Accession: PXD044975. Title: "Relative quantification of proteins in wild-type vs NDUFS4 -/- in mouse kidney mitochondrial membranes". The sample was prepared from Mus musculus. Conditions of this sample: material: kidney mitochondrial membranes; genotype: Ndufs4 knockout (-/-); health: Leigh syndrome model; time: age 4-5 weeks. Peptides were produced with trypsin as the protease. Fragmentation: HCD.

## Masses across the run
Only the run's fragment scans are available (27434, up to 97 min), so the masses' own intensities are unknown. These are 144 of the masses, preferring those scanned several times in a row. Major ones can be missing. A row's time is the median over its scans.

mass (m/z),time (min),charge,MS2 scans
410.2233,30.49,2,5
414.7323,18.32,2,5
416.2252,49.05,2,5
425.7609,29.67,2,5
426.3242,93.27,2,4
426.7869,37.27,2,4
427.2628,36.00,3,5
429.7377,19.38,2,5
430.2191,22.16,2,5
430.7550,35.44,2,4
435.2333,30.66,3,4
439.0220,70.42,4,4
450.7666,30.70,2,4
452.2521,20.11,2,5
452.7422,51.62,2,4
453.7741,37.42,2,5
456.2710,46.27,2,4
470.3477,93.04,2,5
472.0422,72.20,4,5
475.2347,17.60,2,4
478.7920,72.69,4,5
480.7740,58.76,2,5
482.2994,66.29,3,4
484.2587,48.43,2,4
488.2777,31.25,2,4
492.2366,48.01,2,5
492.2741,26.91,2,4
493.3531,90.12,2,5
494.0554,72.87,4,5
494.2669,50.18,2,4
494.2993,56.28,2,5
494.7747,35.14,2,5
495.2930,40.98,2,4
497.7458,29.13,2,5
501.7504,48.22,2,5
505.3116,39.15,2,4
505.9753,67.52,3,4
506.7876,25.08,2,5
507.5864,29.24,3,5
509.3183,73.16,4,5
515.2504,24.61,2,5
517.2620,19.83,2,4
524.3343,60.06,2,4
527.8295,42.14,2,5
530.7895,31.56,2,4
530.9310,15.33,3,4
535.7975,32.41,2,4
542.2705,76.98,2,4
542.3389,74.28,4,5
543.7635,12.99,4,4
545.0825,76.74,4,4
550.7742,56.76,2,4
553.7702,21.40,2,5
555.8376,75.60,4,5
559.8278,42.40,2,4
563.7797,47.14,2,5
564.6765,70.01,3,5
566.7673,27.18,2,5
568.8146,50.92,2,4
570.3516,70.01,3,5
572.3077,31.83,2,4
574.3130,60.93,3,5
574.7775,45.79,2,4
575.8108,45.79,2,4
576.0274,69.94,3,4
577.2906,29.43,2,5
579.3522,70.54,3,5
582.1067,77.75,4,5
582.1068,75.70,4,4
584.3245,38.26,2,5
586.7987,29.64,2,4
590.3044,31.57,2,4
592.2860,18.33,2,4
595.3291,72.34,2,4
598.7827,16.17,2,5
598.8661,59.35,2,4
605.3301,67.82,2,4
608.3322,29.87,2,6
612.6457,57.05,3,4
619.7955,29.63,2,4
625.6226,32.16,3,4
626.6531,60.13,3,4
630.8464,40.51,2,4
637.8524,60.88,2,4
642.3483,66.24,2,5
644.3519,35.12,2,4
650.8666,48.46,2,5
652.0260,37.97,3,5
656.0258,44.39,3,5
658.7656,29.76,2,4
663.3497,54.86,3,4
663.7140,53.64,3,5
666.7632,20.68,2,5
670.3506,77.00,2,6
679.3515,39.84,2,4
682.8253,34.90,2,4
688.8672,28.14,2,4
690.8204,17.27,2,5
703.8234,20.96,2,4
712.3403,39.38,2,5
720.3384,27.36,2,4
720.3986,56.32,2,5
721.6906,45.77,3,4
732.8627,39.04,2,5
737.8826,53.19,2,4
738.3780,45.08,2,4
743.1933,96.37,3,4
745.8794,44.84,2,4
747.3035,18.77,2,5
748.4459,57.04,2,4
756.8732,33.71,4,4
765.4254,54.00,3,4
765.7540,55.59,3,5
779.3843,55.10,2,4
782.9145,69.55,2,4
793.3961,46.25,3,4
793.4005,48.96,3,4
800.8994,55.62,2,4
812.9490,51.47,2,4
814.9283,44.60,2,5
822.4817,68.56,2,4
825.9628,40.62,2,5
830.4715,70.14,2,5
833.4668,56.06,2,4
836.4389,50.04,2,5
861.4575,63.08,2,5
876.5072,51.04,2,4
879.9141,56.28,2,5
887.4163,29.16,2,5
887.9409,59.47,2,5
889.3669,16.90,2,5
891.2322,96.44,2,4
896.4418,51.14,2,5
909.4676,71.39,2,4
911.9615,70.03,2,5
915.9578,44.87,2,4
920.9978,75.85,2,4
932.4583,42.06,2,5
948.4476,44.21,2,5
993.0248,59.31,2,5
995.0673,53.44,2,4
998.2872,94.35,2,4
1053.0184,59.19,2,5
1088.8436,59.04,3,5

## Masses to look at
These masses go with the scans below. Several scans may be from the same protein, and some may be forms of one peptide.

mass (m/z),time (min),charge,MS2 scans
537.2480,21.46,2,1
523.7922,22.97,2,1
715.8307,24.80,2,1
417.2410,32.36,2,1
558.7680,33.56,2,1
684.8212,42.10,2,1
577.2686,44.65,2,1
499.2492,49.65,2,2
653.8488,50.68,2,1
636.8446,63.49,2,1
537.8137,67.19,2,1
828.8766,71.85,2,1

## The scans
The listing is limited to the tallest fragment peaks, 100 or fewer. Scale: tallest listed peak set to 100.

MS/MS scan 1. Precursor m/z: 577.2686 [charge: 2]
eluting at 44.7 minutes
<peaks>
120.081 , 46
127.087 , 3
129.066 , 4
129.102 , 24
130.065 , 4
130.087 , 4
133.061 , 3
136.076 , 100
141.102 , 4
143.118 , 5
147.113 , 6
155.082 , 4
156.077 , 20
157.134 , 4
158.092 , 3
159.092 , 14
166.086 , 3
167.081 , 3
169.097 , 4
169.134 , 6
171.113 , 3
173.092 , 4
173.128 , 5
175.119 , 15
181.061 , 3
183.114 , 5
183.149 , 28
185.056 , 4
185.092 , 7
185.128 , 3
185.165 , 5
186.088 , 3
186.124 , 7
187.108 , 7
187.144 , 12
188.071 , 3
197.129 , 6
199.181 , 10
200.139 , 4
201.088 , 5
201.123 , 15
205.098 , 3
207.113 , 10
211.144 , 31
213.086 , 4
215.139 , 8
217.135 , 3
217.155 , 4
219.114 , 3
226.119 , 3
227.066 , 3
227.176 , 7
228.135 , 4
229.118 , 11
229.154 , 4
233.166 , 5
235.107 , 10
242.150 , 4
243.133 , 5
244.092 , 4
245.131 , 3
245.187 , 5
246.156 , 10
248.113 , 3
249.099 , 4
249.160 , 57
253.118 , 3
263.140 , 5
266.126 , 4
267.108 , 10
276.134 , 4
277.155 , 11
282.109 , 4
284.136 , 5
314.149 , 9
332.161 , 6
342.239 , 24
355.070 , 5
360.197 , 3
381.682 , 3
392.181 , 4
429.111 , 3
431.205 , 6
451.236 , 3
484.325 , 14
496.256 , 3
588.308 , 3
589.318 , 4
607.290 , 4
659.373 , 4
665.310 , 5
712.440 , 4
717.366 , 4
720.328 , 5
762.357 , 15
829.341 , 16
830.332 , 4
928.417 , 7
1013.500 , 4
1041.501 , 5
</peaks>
Peptide: YLDPSFFQH
Confidence: leaning, 75%
Next best: -
Source protein: Transmembrane 9 superfamily member 3 (Tm9sf3, Q9ET30), if the peptide is right
Labelled peaks:
  120.08 imm. F
  136.08 imm. Y
  156.08 y1
  249.16 a2
  266.13 y2-H2O
  267.11 y2-NH3
  277.16 b2
  284.14 y2
  314.15 internal PSF-H2O
  332.16 internal PSF
  381.68 y6++
  392.18 b3
  431.21 y3
  607.29 internal PSFFQ
  665.31 y5
  762.36 y6

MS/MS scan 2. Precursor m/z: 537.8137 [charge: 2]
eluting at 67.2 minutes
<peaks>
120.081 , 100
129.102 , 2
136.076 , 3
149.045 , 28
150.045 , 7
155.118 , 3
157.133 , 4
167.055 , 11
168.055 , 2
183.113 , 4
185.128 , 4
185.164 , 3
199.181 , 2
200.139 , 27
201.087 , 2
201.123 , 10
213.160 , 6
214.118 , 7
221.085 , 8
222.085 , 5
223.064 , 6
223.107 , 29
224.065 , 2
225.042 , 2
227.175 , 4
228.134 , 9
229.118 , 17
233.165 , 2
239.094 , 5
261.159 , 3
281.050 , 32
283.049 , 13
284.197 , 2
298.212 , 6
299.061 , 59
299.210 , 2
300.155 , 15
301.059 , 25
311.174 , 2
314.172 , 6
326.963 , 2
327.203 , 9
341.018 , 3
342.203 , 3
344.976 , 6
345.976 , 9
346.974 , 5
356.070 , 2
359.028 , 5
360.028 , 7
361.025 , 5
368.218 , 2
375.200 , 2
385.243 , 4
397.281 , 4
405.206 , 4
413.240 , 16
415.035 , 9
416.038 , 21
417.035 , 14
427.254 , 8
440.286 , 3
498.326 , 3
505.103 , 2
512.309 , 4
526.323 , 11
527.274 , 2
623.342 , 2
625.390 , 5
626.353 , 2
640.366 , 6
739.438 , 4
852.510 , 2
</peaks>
Peptide: VEAILVNIFG
Confidence: confident, 99%
Next best: -
Source protein: Succinate--CoA ligase [GDP-forming] subunit beta, mitochondrial (Suclg2, Q9Z2I8)
Labelled peaks:
  120.08 imm. F
  201.12 a2
  223.11 y2
  229.12 b2
  298.21 internal AIL
  300.16 b3
  314.17 internal EAI
  327.20 internal LVN
  375.20 internal NIF
  385.24 a4
  397.28 internal AILV
  413.24 b4
  427.25 internal EAIL
  440.29 internal ILVN
  498.33 a5
  526.32 b5
  625.39 b6
  739.44 b7
  852.51 b8

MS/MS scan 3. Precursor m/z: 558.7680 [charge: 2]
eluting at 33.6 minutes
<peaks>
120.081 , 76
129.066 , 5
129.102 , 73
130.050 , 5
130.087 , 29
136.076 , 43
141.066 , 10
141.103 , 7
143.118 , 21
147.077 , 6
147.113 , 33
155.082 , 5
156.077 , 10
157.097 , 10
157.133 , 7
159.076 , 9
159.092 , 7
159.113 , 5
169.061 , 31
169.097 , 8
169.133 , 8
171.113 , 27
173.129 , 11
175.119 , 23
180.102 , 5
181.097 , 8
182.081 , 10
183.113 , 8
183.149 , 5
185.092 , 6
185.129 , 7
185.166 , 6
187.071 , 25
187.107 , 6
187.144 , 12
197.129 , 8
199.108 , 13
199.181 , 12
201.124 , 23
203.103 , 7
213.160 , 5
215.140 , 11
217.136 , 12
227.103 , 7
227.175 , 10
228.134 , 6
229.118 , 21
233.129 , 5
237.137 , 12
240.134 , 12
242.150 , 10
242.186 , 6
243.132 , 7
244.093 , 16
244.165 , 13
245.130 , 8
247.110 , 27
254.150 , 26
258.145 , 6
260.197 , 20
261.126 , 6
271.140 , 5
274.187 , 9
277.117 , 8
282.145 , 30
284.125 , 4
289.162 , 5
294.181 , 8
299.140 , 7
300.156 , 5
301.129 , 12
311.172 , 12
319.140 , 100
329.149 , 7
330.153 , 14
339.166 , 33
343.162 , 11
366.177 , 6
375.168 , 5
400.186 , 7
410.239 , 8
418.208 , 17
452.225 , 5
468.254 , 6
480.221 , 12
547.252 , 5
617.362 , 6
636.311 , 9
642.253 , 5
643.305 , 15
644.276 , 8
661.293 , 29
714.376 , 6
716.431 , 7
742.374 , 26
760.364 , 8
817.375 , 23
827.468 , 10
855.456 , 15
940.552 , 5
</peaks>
Peptide: EGLGVNEVHY
Confidence: confident, 99%
Next best: -
Source protein: Unconventional myosin-VI (Myo6, Q64331)
Labelled peaks:
  136.08 imm. Y
  159.08 a2
  169.06 b2-H2O
  182.08 y1
  187.07 b2
  228.13 internal GLG
  271.14 internal GVN
  282.15 b3-H2O
  300.16 b3
  301.13 y2-H2O
  319.14 y2
  339.17 b4-H2O
  343.16 internal VNE
  366.18 internal EVH
  400.19 y7-H2O++
  418.21 y3
  480.22 internal NEVH
  547.25 y4
  661.29 y5
  760.36 y6

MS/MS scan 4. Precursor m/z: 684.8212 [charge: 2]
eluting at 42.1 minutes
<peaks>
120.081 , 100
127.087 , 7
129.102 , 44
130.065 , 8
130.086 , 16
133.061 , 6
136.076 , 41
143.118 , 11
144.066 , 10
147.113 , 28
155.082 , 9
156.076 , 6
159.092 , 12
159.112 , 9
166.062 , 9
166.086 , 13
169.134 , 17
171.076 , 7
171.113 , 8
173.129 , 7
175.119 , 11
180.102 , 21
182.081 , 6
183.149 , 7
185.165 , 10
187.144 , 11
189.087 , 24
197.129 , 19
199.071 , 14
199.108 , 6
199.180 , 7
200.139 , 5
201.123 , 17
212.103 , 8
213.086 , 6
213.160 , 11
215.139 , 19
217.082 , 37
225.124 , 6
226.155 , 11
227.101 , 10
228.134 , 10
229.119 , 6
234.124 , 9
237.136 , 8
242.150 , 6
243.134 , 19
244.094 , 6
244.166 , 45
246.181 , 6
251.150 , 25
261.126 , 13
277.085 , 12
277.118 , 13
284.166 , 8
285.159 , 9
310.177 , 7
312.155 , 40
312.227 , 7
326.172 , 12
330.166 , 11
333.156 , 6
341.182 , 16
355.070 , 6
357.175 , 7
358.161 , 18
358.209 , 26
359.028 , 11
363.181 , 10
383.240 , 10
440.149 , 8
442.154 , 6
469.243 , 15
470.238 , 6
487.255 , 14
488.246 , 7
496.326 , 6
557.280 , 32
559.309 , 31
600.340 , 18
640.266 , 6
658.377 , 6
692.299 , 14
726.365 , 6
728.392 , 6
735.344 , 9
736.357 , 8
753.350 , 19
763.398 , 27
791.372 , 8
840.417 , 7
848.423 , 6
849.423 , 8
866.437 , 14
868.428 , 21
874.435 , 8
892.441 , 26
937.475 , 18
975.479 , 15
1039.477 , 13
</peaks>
Peptide: DTLM[+15.9949]EYLENPK
Confidence: confident, 99%
Next best: -
Source protein: Cytochrome c, somatic (Cycs, P62897)
Labelled peaks:
  129.10 y1-H2O
  130.09 y1-NH3
  136.08 imm. Y
  147.11 y1
  189.09 a2
  199.07 b2-H2O
  217.08 b2
  226.16 y2-H2O
  244.17 y2
  312.16 b3-H2O
  330.17 b3
  341.18 y3-NH3
  357.18 internal LEN
  358.21 y3
  440.15 internal M[+15.9949]EY
  469.24 y4-H2O
  487.26 y4
  600.34 y5
  763.40 y6
  874.44 y7-H2O
  892.44 y7
  975.48 y8-CH4SO
  1039.48 y8

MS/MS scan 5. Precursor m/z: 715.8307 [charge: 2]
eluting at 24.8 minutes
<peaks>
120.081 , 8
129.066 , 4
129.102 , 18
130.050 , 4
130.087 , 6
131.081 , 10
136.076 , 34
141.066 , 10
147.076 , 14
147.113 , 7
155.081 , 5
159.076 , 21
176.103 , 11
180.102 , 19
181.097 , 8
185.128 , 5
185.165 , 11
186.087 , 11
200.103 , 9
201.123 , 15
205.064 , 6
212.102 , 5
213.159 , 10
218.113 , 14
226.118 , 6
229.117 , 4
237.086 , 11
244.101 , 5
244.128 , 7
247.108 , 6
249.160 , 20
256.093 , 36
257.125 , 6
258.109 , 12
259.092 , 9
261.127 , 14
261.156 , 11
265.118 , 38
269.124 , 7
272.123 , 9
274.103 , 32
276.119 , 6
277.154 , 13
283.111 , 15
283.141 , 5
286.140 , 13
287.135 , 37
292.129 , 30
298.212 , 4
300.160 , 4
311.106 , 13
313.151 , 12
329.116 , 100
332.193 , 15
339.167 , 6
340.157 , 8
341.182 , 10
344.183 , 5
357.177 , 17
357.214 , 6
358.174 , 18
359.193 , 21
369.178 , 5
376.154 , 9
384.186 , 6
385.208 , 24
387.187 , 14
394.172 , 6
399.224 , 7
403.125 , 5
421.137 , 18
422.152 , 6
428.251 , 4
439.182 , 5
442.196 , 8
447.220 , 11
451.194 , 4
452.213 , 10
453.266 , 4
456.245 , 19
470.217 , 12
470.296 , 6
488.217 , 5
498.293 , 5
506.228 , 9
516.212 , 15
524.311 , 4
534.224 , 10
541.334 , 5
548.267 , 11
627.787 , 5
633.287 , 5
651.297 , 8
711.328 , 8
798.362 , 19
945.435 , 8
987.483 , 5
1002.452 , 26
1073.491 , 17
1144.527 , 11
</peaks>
Peptide: TGQAAGFSYTDANK
Confidence: confident, 99%
Next best: -
Source protein: Cytochrome c, somatic (Cycs, P62897)
Labelled peaks:
  120.08 imm. F
  129.10 y1-H2O
  130.09 y1-NH3
  131.08 a2
  136.08 imm. Y
  141.07 b2-H2O
  147.11 y1
  159.08 b2
  200.10 internal AAG
  244.13 y2-NH3
  257.13 internal GQA
  261.16 y2
  269.12 b3-H2O
  287.14 b3
  292.13 internal GFS
  332.19 y3
  358.17 b4
  447.22 y4
  548.27 y5
  627.79 y12-H2O++
  711.33 y6
  798.36 y7
  945.44 y8
  1002.45 y9
  1073.49 y10
  1144.53 y11

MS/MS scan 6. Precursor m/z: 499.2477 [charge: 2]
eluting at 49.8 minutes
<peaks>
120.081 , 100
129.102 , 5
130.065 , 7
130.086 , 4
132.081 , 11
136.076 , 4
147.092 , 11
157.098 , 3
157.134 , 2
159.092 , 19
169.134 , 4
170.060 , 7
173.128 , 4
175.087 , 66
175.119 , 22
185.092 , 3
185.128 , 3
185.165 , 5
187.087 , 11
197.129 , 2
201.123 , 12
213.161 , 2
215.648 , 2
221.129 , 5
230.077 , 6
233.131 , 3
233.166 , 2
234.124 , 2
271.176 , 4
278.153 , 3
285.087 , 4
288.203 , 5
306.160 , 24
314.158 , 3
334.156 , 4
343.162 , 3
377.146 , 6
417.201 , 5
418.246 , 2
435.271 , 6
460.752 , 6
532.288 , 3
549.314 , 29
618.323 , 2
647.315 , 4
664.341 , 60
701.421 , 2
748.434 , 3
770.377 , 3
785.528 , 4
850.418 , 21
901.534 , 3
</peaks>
Peptide: FWDNFLR
Confidence: confident, 99%
Next best: -
Source protein: NADH dehydrogenase [ubiquinone] 1 beta subcomplex subunit 6 (Ndufb6, Q3UIU2)
Labelled peaks:
  120.08 imm. F
  159.09 imm. W
  175.12 y1
  230.08 internal DN
  271.18 y2-NH3
  288.20 y2
  306.16 a2
  334.16 b2
  377.15 internal DNF
  417.20 y6-NH3++
  418.25 y3-NH3
  435.27 y3
  532.29 y4-NH3
  549.31 y4
  647.32 y5-NH3
  664.34 y5
  850.42 y6

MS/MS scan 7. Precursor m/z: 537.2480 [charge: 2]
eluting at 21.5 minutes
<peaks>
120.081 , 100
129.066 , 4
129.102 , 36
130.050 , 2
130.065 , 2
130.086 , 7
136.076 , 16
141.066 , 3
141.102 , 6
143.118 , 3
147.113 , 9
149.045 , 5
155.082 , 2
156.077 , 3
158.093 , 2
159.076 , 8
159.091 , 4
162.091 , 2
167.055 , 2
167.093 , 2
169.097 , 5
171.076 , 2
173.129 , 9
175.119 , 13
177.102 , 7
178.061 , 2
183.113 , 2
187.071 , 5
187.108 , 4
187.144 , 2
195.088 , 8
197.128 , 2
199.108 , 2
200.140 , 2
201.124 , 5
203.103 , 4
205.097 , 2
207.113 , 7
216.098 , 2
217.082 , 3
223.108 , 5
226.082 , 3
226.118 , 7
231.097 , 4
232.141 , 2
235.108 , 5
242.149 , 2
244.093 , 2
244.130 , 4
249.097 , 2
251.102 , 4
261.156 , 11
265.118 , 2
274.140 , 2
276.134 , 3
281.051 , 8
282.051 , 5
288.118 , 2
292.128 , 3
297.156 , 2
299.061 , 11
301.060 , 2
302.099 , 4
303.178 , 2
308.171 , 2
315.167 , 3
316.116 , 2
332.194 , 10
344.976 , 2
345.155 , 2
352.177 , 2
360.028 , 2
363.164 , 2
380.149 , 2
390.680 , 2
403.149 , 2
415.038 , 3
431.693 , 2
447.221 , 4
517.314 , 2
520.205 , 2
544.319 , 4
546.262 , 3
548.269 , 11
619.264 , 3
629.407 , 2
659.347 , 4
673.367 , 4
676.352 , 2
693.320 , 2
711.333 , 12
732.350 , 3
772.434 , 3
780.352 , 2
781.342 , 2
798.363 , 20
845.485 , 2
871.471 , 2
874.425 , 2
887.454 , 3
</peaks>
Against scan 5, this peptide measures about 357.17 Da lighter. The peaks in common include that scan's y1, y2, y3, y4, y5, y6 and y7.
Peptide: AGFSYTDANK
Confidence: confident, 99%
Next best: -
Source protein: Cytochrome c, somatic (Cycs, P62897)
Labelled peaks:
  120.08 imm. F
  129.07 b2
  129.10 y1-H2O
  130.09 y1-NH3
  136.08 imm. Y
  147.11 y1
  159.08 internal DA-CO
  177.10 internal GF-CO
  187.07 internal DA
  205.10 internal GF
  207.11 internal FS-CO
  217.08 internal TD
  223.11 internal SY-CO
  235.11 internal FS
  244.13 y2-NH3
  251.10 internal SY
  261.16 y2
  265.12 internal YT
  276.13 b3
  288.12 internal TDA
  292.13 internal GFS
  315.17 y3-NH3
  332.19 y3
  345.16 b4-H2O
  363.16 b4
  380.15 internal YTD
  390.68 y7-H2O++
  447.22 y4
  548.27 y5
  693.32 y6-H2O
  711.33 y6
  780.35 y7-H2O
  781.34 y7-NH3
  798.36 y7

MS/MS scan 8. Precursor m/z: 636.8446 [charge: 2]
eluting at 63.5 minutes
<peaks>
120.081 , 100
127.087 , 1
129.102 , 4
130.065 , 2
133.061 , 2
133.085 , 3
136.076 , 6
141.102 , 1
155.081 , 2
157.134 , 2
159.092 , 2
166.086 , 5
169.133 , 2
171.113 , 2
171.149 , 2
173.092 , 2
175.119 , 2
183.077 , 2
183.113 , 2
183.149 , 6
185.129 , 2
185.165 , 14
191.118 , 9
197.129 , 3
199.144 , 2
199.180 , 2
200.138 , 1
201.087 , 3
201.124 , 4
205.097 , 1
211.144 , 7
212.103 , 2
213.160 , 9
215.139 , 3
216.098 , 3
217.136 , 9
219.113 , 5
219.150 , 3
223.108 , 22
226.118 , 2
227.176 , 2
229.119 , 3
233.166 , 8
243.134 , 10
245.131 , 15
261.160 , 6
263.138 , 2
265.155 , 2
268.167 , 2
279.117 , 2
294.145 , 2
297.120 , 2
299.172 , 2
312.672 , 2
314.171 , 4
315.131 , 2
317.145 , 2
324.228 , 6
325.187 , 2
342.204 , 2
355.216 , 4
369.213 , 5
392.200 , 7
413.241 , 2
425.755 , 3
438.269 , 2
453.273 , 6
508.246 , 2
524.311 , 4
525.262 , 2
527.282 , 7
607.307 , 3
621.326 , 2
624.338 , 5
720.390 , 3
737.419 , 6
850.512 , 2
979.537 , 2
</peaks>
Peptide: IVEANPLLEAFG
Confidence: confident, 99%
Next best: -
Source protein: Unconventional myosin-VI (Myo6, Q64331)
Labelled peaks:
  120.08 imm. F
  173.09 internal EA-CO
  183.08 internal EA-H2O
  183.15 internal PL-CO
  185.17 a2
  191.12 internal AF-CO
  199.18 internal LL-CO
  201.09 internal EA
  201.12 internal VE-CO
  205.10 y2-H2O
  211.14 internal PL
  212.10 internal NP
  213.16 b2
  215.14 internal LE-CO
  219.11 internal AF
  223.11 y2
  227.18 internal LL
  229.12 internal VE
  243.13 internal LE
  294.15 y3
  297.12 internal EAN-H2O
  314.17 internal LEA
  315.13 internal EAN
  324.23 internal PLL
  325.19 internal NPL
  342.20 b3
  413.24 b4
  438.27 internal NPLL
  453.27 internal PLLE
  524.31 internal PLLEA
  527.28 b5
  607.31 b6-NH3
  624.34 b6
  720.39 b7-NH3
  737.42 b7
  850.51 b8
  979.54 b9

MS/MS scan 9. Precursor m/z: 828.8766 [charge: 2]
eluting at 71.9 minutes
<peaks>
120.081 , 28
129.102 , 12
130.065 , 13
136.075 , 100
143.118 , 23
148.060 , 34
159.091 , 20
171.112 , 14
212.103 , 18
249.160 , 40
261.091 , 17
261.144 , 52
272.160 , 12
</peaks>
Peptide: GITWGEDTLMEYLE
Confidence: leaning, 75%
Next best: -
Source protein: Cytochrome c, somatic (Cycs, P62897), if the peptide is right
Labelled peaks:
  136.08 imm. Y
  143.12 a2
  148.06 y1
  159.09 imm. W
  171.11 b2
  261.09 internal ME
  261.14 y2
  272.16 b3

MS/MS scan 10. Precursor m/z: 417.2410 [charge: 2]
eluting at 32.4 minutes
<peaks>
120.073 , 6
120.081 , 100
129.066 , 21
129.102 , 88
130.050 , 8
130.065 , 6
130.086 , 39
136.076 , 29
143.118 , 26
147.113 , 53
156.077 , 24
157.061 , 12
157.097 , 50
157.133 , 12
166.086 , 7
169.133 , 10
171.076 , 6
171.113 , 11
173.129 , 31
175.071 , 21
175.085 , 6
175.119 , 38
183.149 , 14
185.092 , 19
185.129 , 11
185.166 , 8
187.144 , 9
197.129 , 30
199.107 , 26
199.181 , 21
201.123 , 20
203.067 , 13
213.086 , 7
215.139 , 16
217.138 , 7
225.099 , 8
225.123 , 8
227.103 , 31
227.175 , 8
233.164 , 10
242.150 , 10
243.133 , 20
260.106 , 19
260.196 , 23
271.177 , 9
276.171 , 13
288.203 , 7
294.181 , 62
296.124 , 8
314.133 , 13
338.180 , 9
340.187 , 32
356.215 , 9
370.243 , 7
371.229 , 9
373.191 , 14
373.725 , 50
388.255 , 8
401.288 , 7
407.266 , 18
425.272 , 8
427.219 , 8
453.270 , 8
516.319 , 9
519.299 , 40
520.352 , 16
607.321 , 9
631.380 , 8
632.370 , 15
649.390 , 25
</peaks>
Peptide: SPELIFK
Confidence: confident, 99%
Next best: -
Source protein: Succinate--CoA ligase [GDP-forming] subunit beta, mitochondrial (Suclg2, Q9Z2I8)
Labelled peaks:
  120.08 imm. F
  129.10 y1-H2O
  130.09 y1-NH3
  147.11 y1
  157.10 a2
  185.09 b2
  276.17 y2-H2O
  294.18 y2
  296.12 b3-H2O
  314.13 b3
  340.19 internal PEL
  356.22 internal ELI
  373.73 y6++
  407.27 y3
  427.22 b4
  453.27 internal PELI
  520.35 y4
  631.38 y5-H2O
  632.37 y5-NH3
  649.39 y5

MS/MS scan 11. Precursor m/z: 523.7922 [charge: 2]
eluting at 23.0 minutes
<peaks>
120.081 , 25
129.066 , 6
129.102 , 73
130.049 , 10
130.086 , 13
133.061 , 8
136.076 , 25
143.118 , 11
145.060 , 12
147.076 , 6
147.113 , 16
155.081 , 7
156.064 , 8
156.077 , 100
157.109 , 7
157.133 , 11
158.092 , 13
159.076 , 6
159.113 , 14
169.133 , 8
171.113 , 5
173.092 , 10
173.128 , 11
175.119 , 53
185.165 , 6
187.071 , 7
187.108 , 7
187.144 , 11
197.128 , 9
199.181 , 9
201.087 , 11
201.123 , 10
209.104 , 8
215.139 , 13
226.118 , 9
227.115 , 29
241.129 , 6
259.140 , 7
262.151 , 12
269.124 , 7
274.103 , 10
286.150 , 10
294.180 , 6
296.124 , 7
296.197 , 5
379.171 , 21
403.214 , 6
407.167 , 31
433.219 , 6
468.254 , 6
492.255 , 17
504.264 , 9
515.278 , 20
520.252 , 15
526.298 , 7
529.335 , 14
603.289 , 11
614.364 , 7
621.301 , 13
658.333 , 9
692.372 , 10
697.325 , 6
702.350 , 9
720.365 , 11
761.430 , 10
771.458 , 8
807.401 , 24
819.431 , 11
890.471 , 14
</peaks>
Peptide: REFPQLTR
Confidence: confident, 99%
Next best: -
Source protein: NADH dehydrogenase [ubiquinone] 1 beta subcomplex subunit 2, mitochondrial (Ndufb2, Q9CPU2)
Labelled peaks:
  120.08 imm. F
  157.11 y1-H2O
  158.09 y1-NH3
  175.12 y1
  259.14 y2-NH3
  269.12 b2-NH3
  286.15 b2
  433.22 b3
  515.28 precursor-NH3++
  614.36 y5
  658.33 b5
  761.43 y6
  890.47 y7

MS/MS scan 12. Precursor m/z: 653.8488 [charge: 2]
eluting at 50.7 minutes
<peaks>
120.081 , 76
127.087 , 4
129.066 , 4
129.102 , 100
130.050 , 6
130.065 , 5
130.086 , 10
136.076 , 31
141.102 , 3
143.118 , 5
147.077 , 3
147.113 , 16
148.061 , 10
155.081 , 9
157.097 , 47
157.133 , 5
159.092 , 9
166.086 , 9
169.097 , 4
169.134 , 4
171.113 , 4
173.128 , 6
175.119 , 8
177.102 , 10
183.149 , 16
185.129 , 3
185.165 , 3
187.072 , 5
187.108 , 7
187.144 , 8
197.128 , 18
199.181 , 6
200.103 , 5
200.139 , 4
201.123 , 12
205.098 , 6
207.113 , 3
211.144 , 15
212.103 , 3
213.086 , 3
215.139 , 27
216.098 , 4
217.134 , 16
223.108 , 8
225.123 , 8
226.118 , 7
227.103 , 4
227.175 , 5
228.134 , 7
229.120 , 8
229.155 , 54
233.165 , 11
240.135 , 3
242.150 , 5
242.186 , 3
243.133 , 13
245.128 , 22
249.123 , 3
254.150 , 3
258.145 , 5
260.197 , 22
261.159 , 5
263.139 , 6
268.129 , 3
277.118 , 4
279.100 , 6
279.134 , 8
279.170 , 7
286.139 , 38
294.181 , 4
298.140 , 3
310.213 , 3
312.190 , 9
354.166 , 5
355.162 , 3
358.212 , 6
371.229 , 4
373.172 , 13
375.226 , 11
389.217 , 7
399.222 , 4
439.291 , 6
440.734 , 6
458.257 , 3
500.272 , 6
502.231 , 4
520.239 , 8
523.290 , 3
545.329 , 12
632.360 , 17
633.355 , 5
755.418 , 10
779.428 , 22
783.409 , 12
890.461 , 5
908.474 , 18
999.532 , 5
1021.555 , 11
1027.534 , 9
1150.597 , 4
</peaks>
Peptide: GVELEFSGLDIK
Confidence: confident, 99%
Next best: -
Source protein: Transmembrane 9 superfamily member 3 (Tm9sf3, Q9ET30)
Labelled peaks:
  120.08 imm. F
  129.10 a2
  130.09 y1-NH3
  147.11 y1
  157.10 b2
  242.19 y2-H2O
  258.15 a3
  260.20 y2
  268.13 b3-H2O
  286.14 b3
  371.23 a4
  373.17 internal SGLD
  375.23 y3
  399.22 b4
  545.33 y5
  632.36 y6
  779.43 y7
  890.46 y8-H2O
  908.47 y8
  1021.56 y9
  1150.60 y10

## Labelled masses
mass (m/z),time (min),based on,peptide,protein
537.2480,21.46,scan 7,AGFSYTDANK,Cycs
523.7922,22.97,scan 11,REFPQLTR,Ndufb2
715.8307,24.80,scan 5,TGQAAGFSYTDANK,Cycs
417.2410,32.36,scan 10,SPELIFK,Suclg2
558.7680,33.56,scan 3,EGLGVNEVHY,Myo6
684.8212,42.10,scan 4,DTLM[+15.9949]EYLENPK,Cycs
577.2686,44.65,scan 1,YLDPSFFQH (uncertain),"Tm9sf3, if the peptide is right"
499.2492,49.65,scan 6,FWDNFLR,Ndufb6
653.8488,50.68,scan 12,GVELEFSGLDIK,Tm9sf3
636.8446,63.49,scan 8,IVEANPLLEAFG,Myo6
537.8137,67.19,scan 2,VEAILVNIFG,Suclg2
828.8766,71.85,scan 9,GITWGEDTLMEYLE (uncertain),"Cycs, if the peptide is right"

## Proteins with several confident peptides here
- Scans 2 and 10: 2 peptides of Succinate--CoA ligase [GDP-forming] subunit beta, mitochondrial (Suclg2, Q9Z2I8). These scans cover residues 185-191 and 356-365 of its 433 residues.
- Scans 3 and 8: 2 peptides of Unconventional myosin-VI (Myo6, Q64331). These scans cover residues 182-193 and 499-508 of its 1262 residues.
- Scans 4, 5 and 7: 3 peptides of Cytochrome c, somatic (Cycs, P62897). These scans cover residues 41-54 and 63-73 of its 105 residues. Scan 9 may belong here too.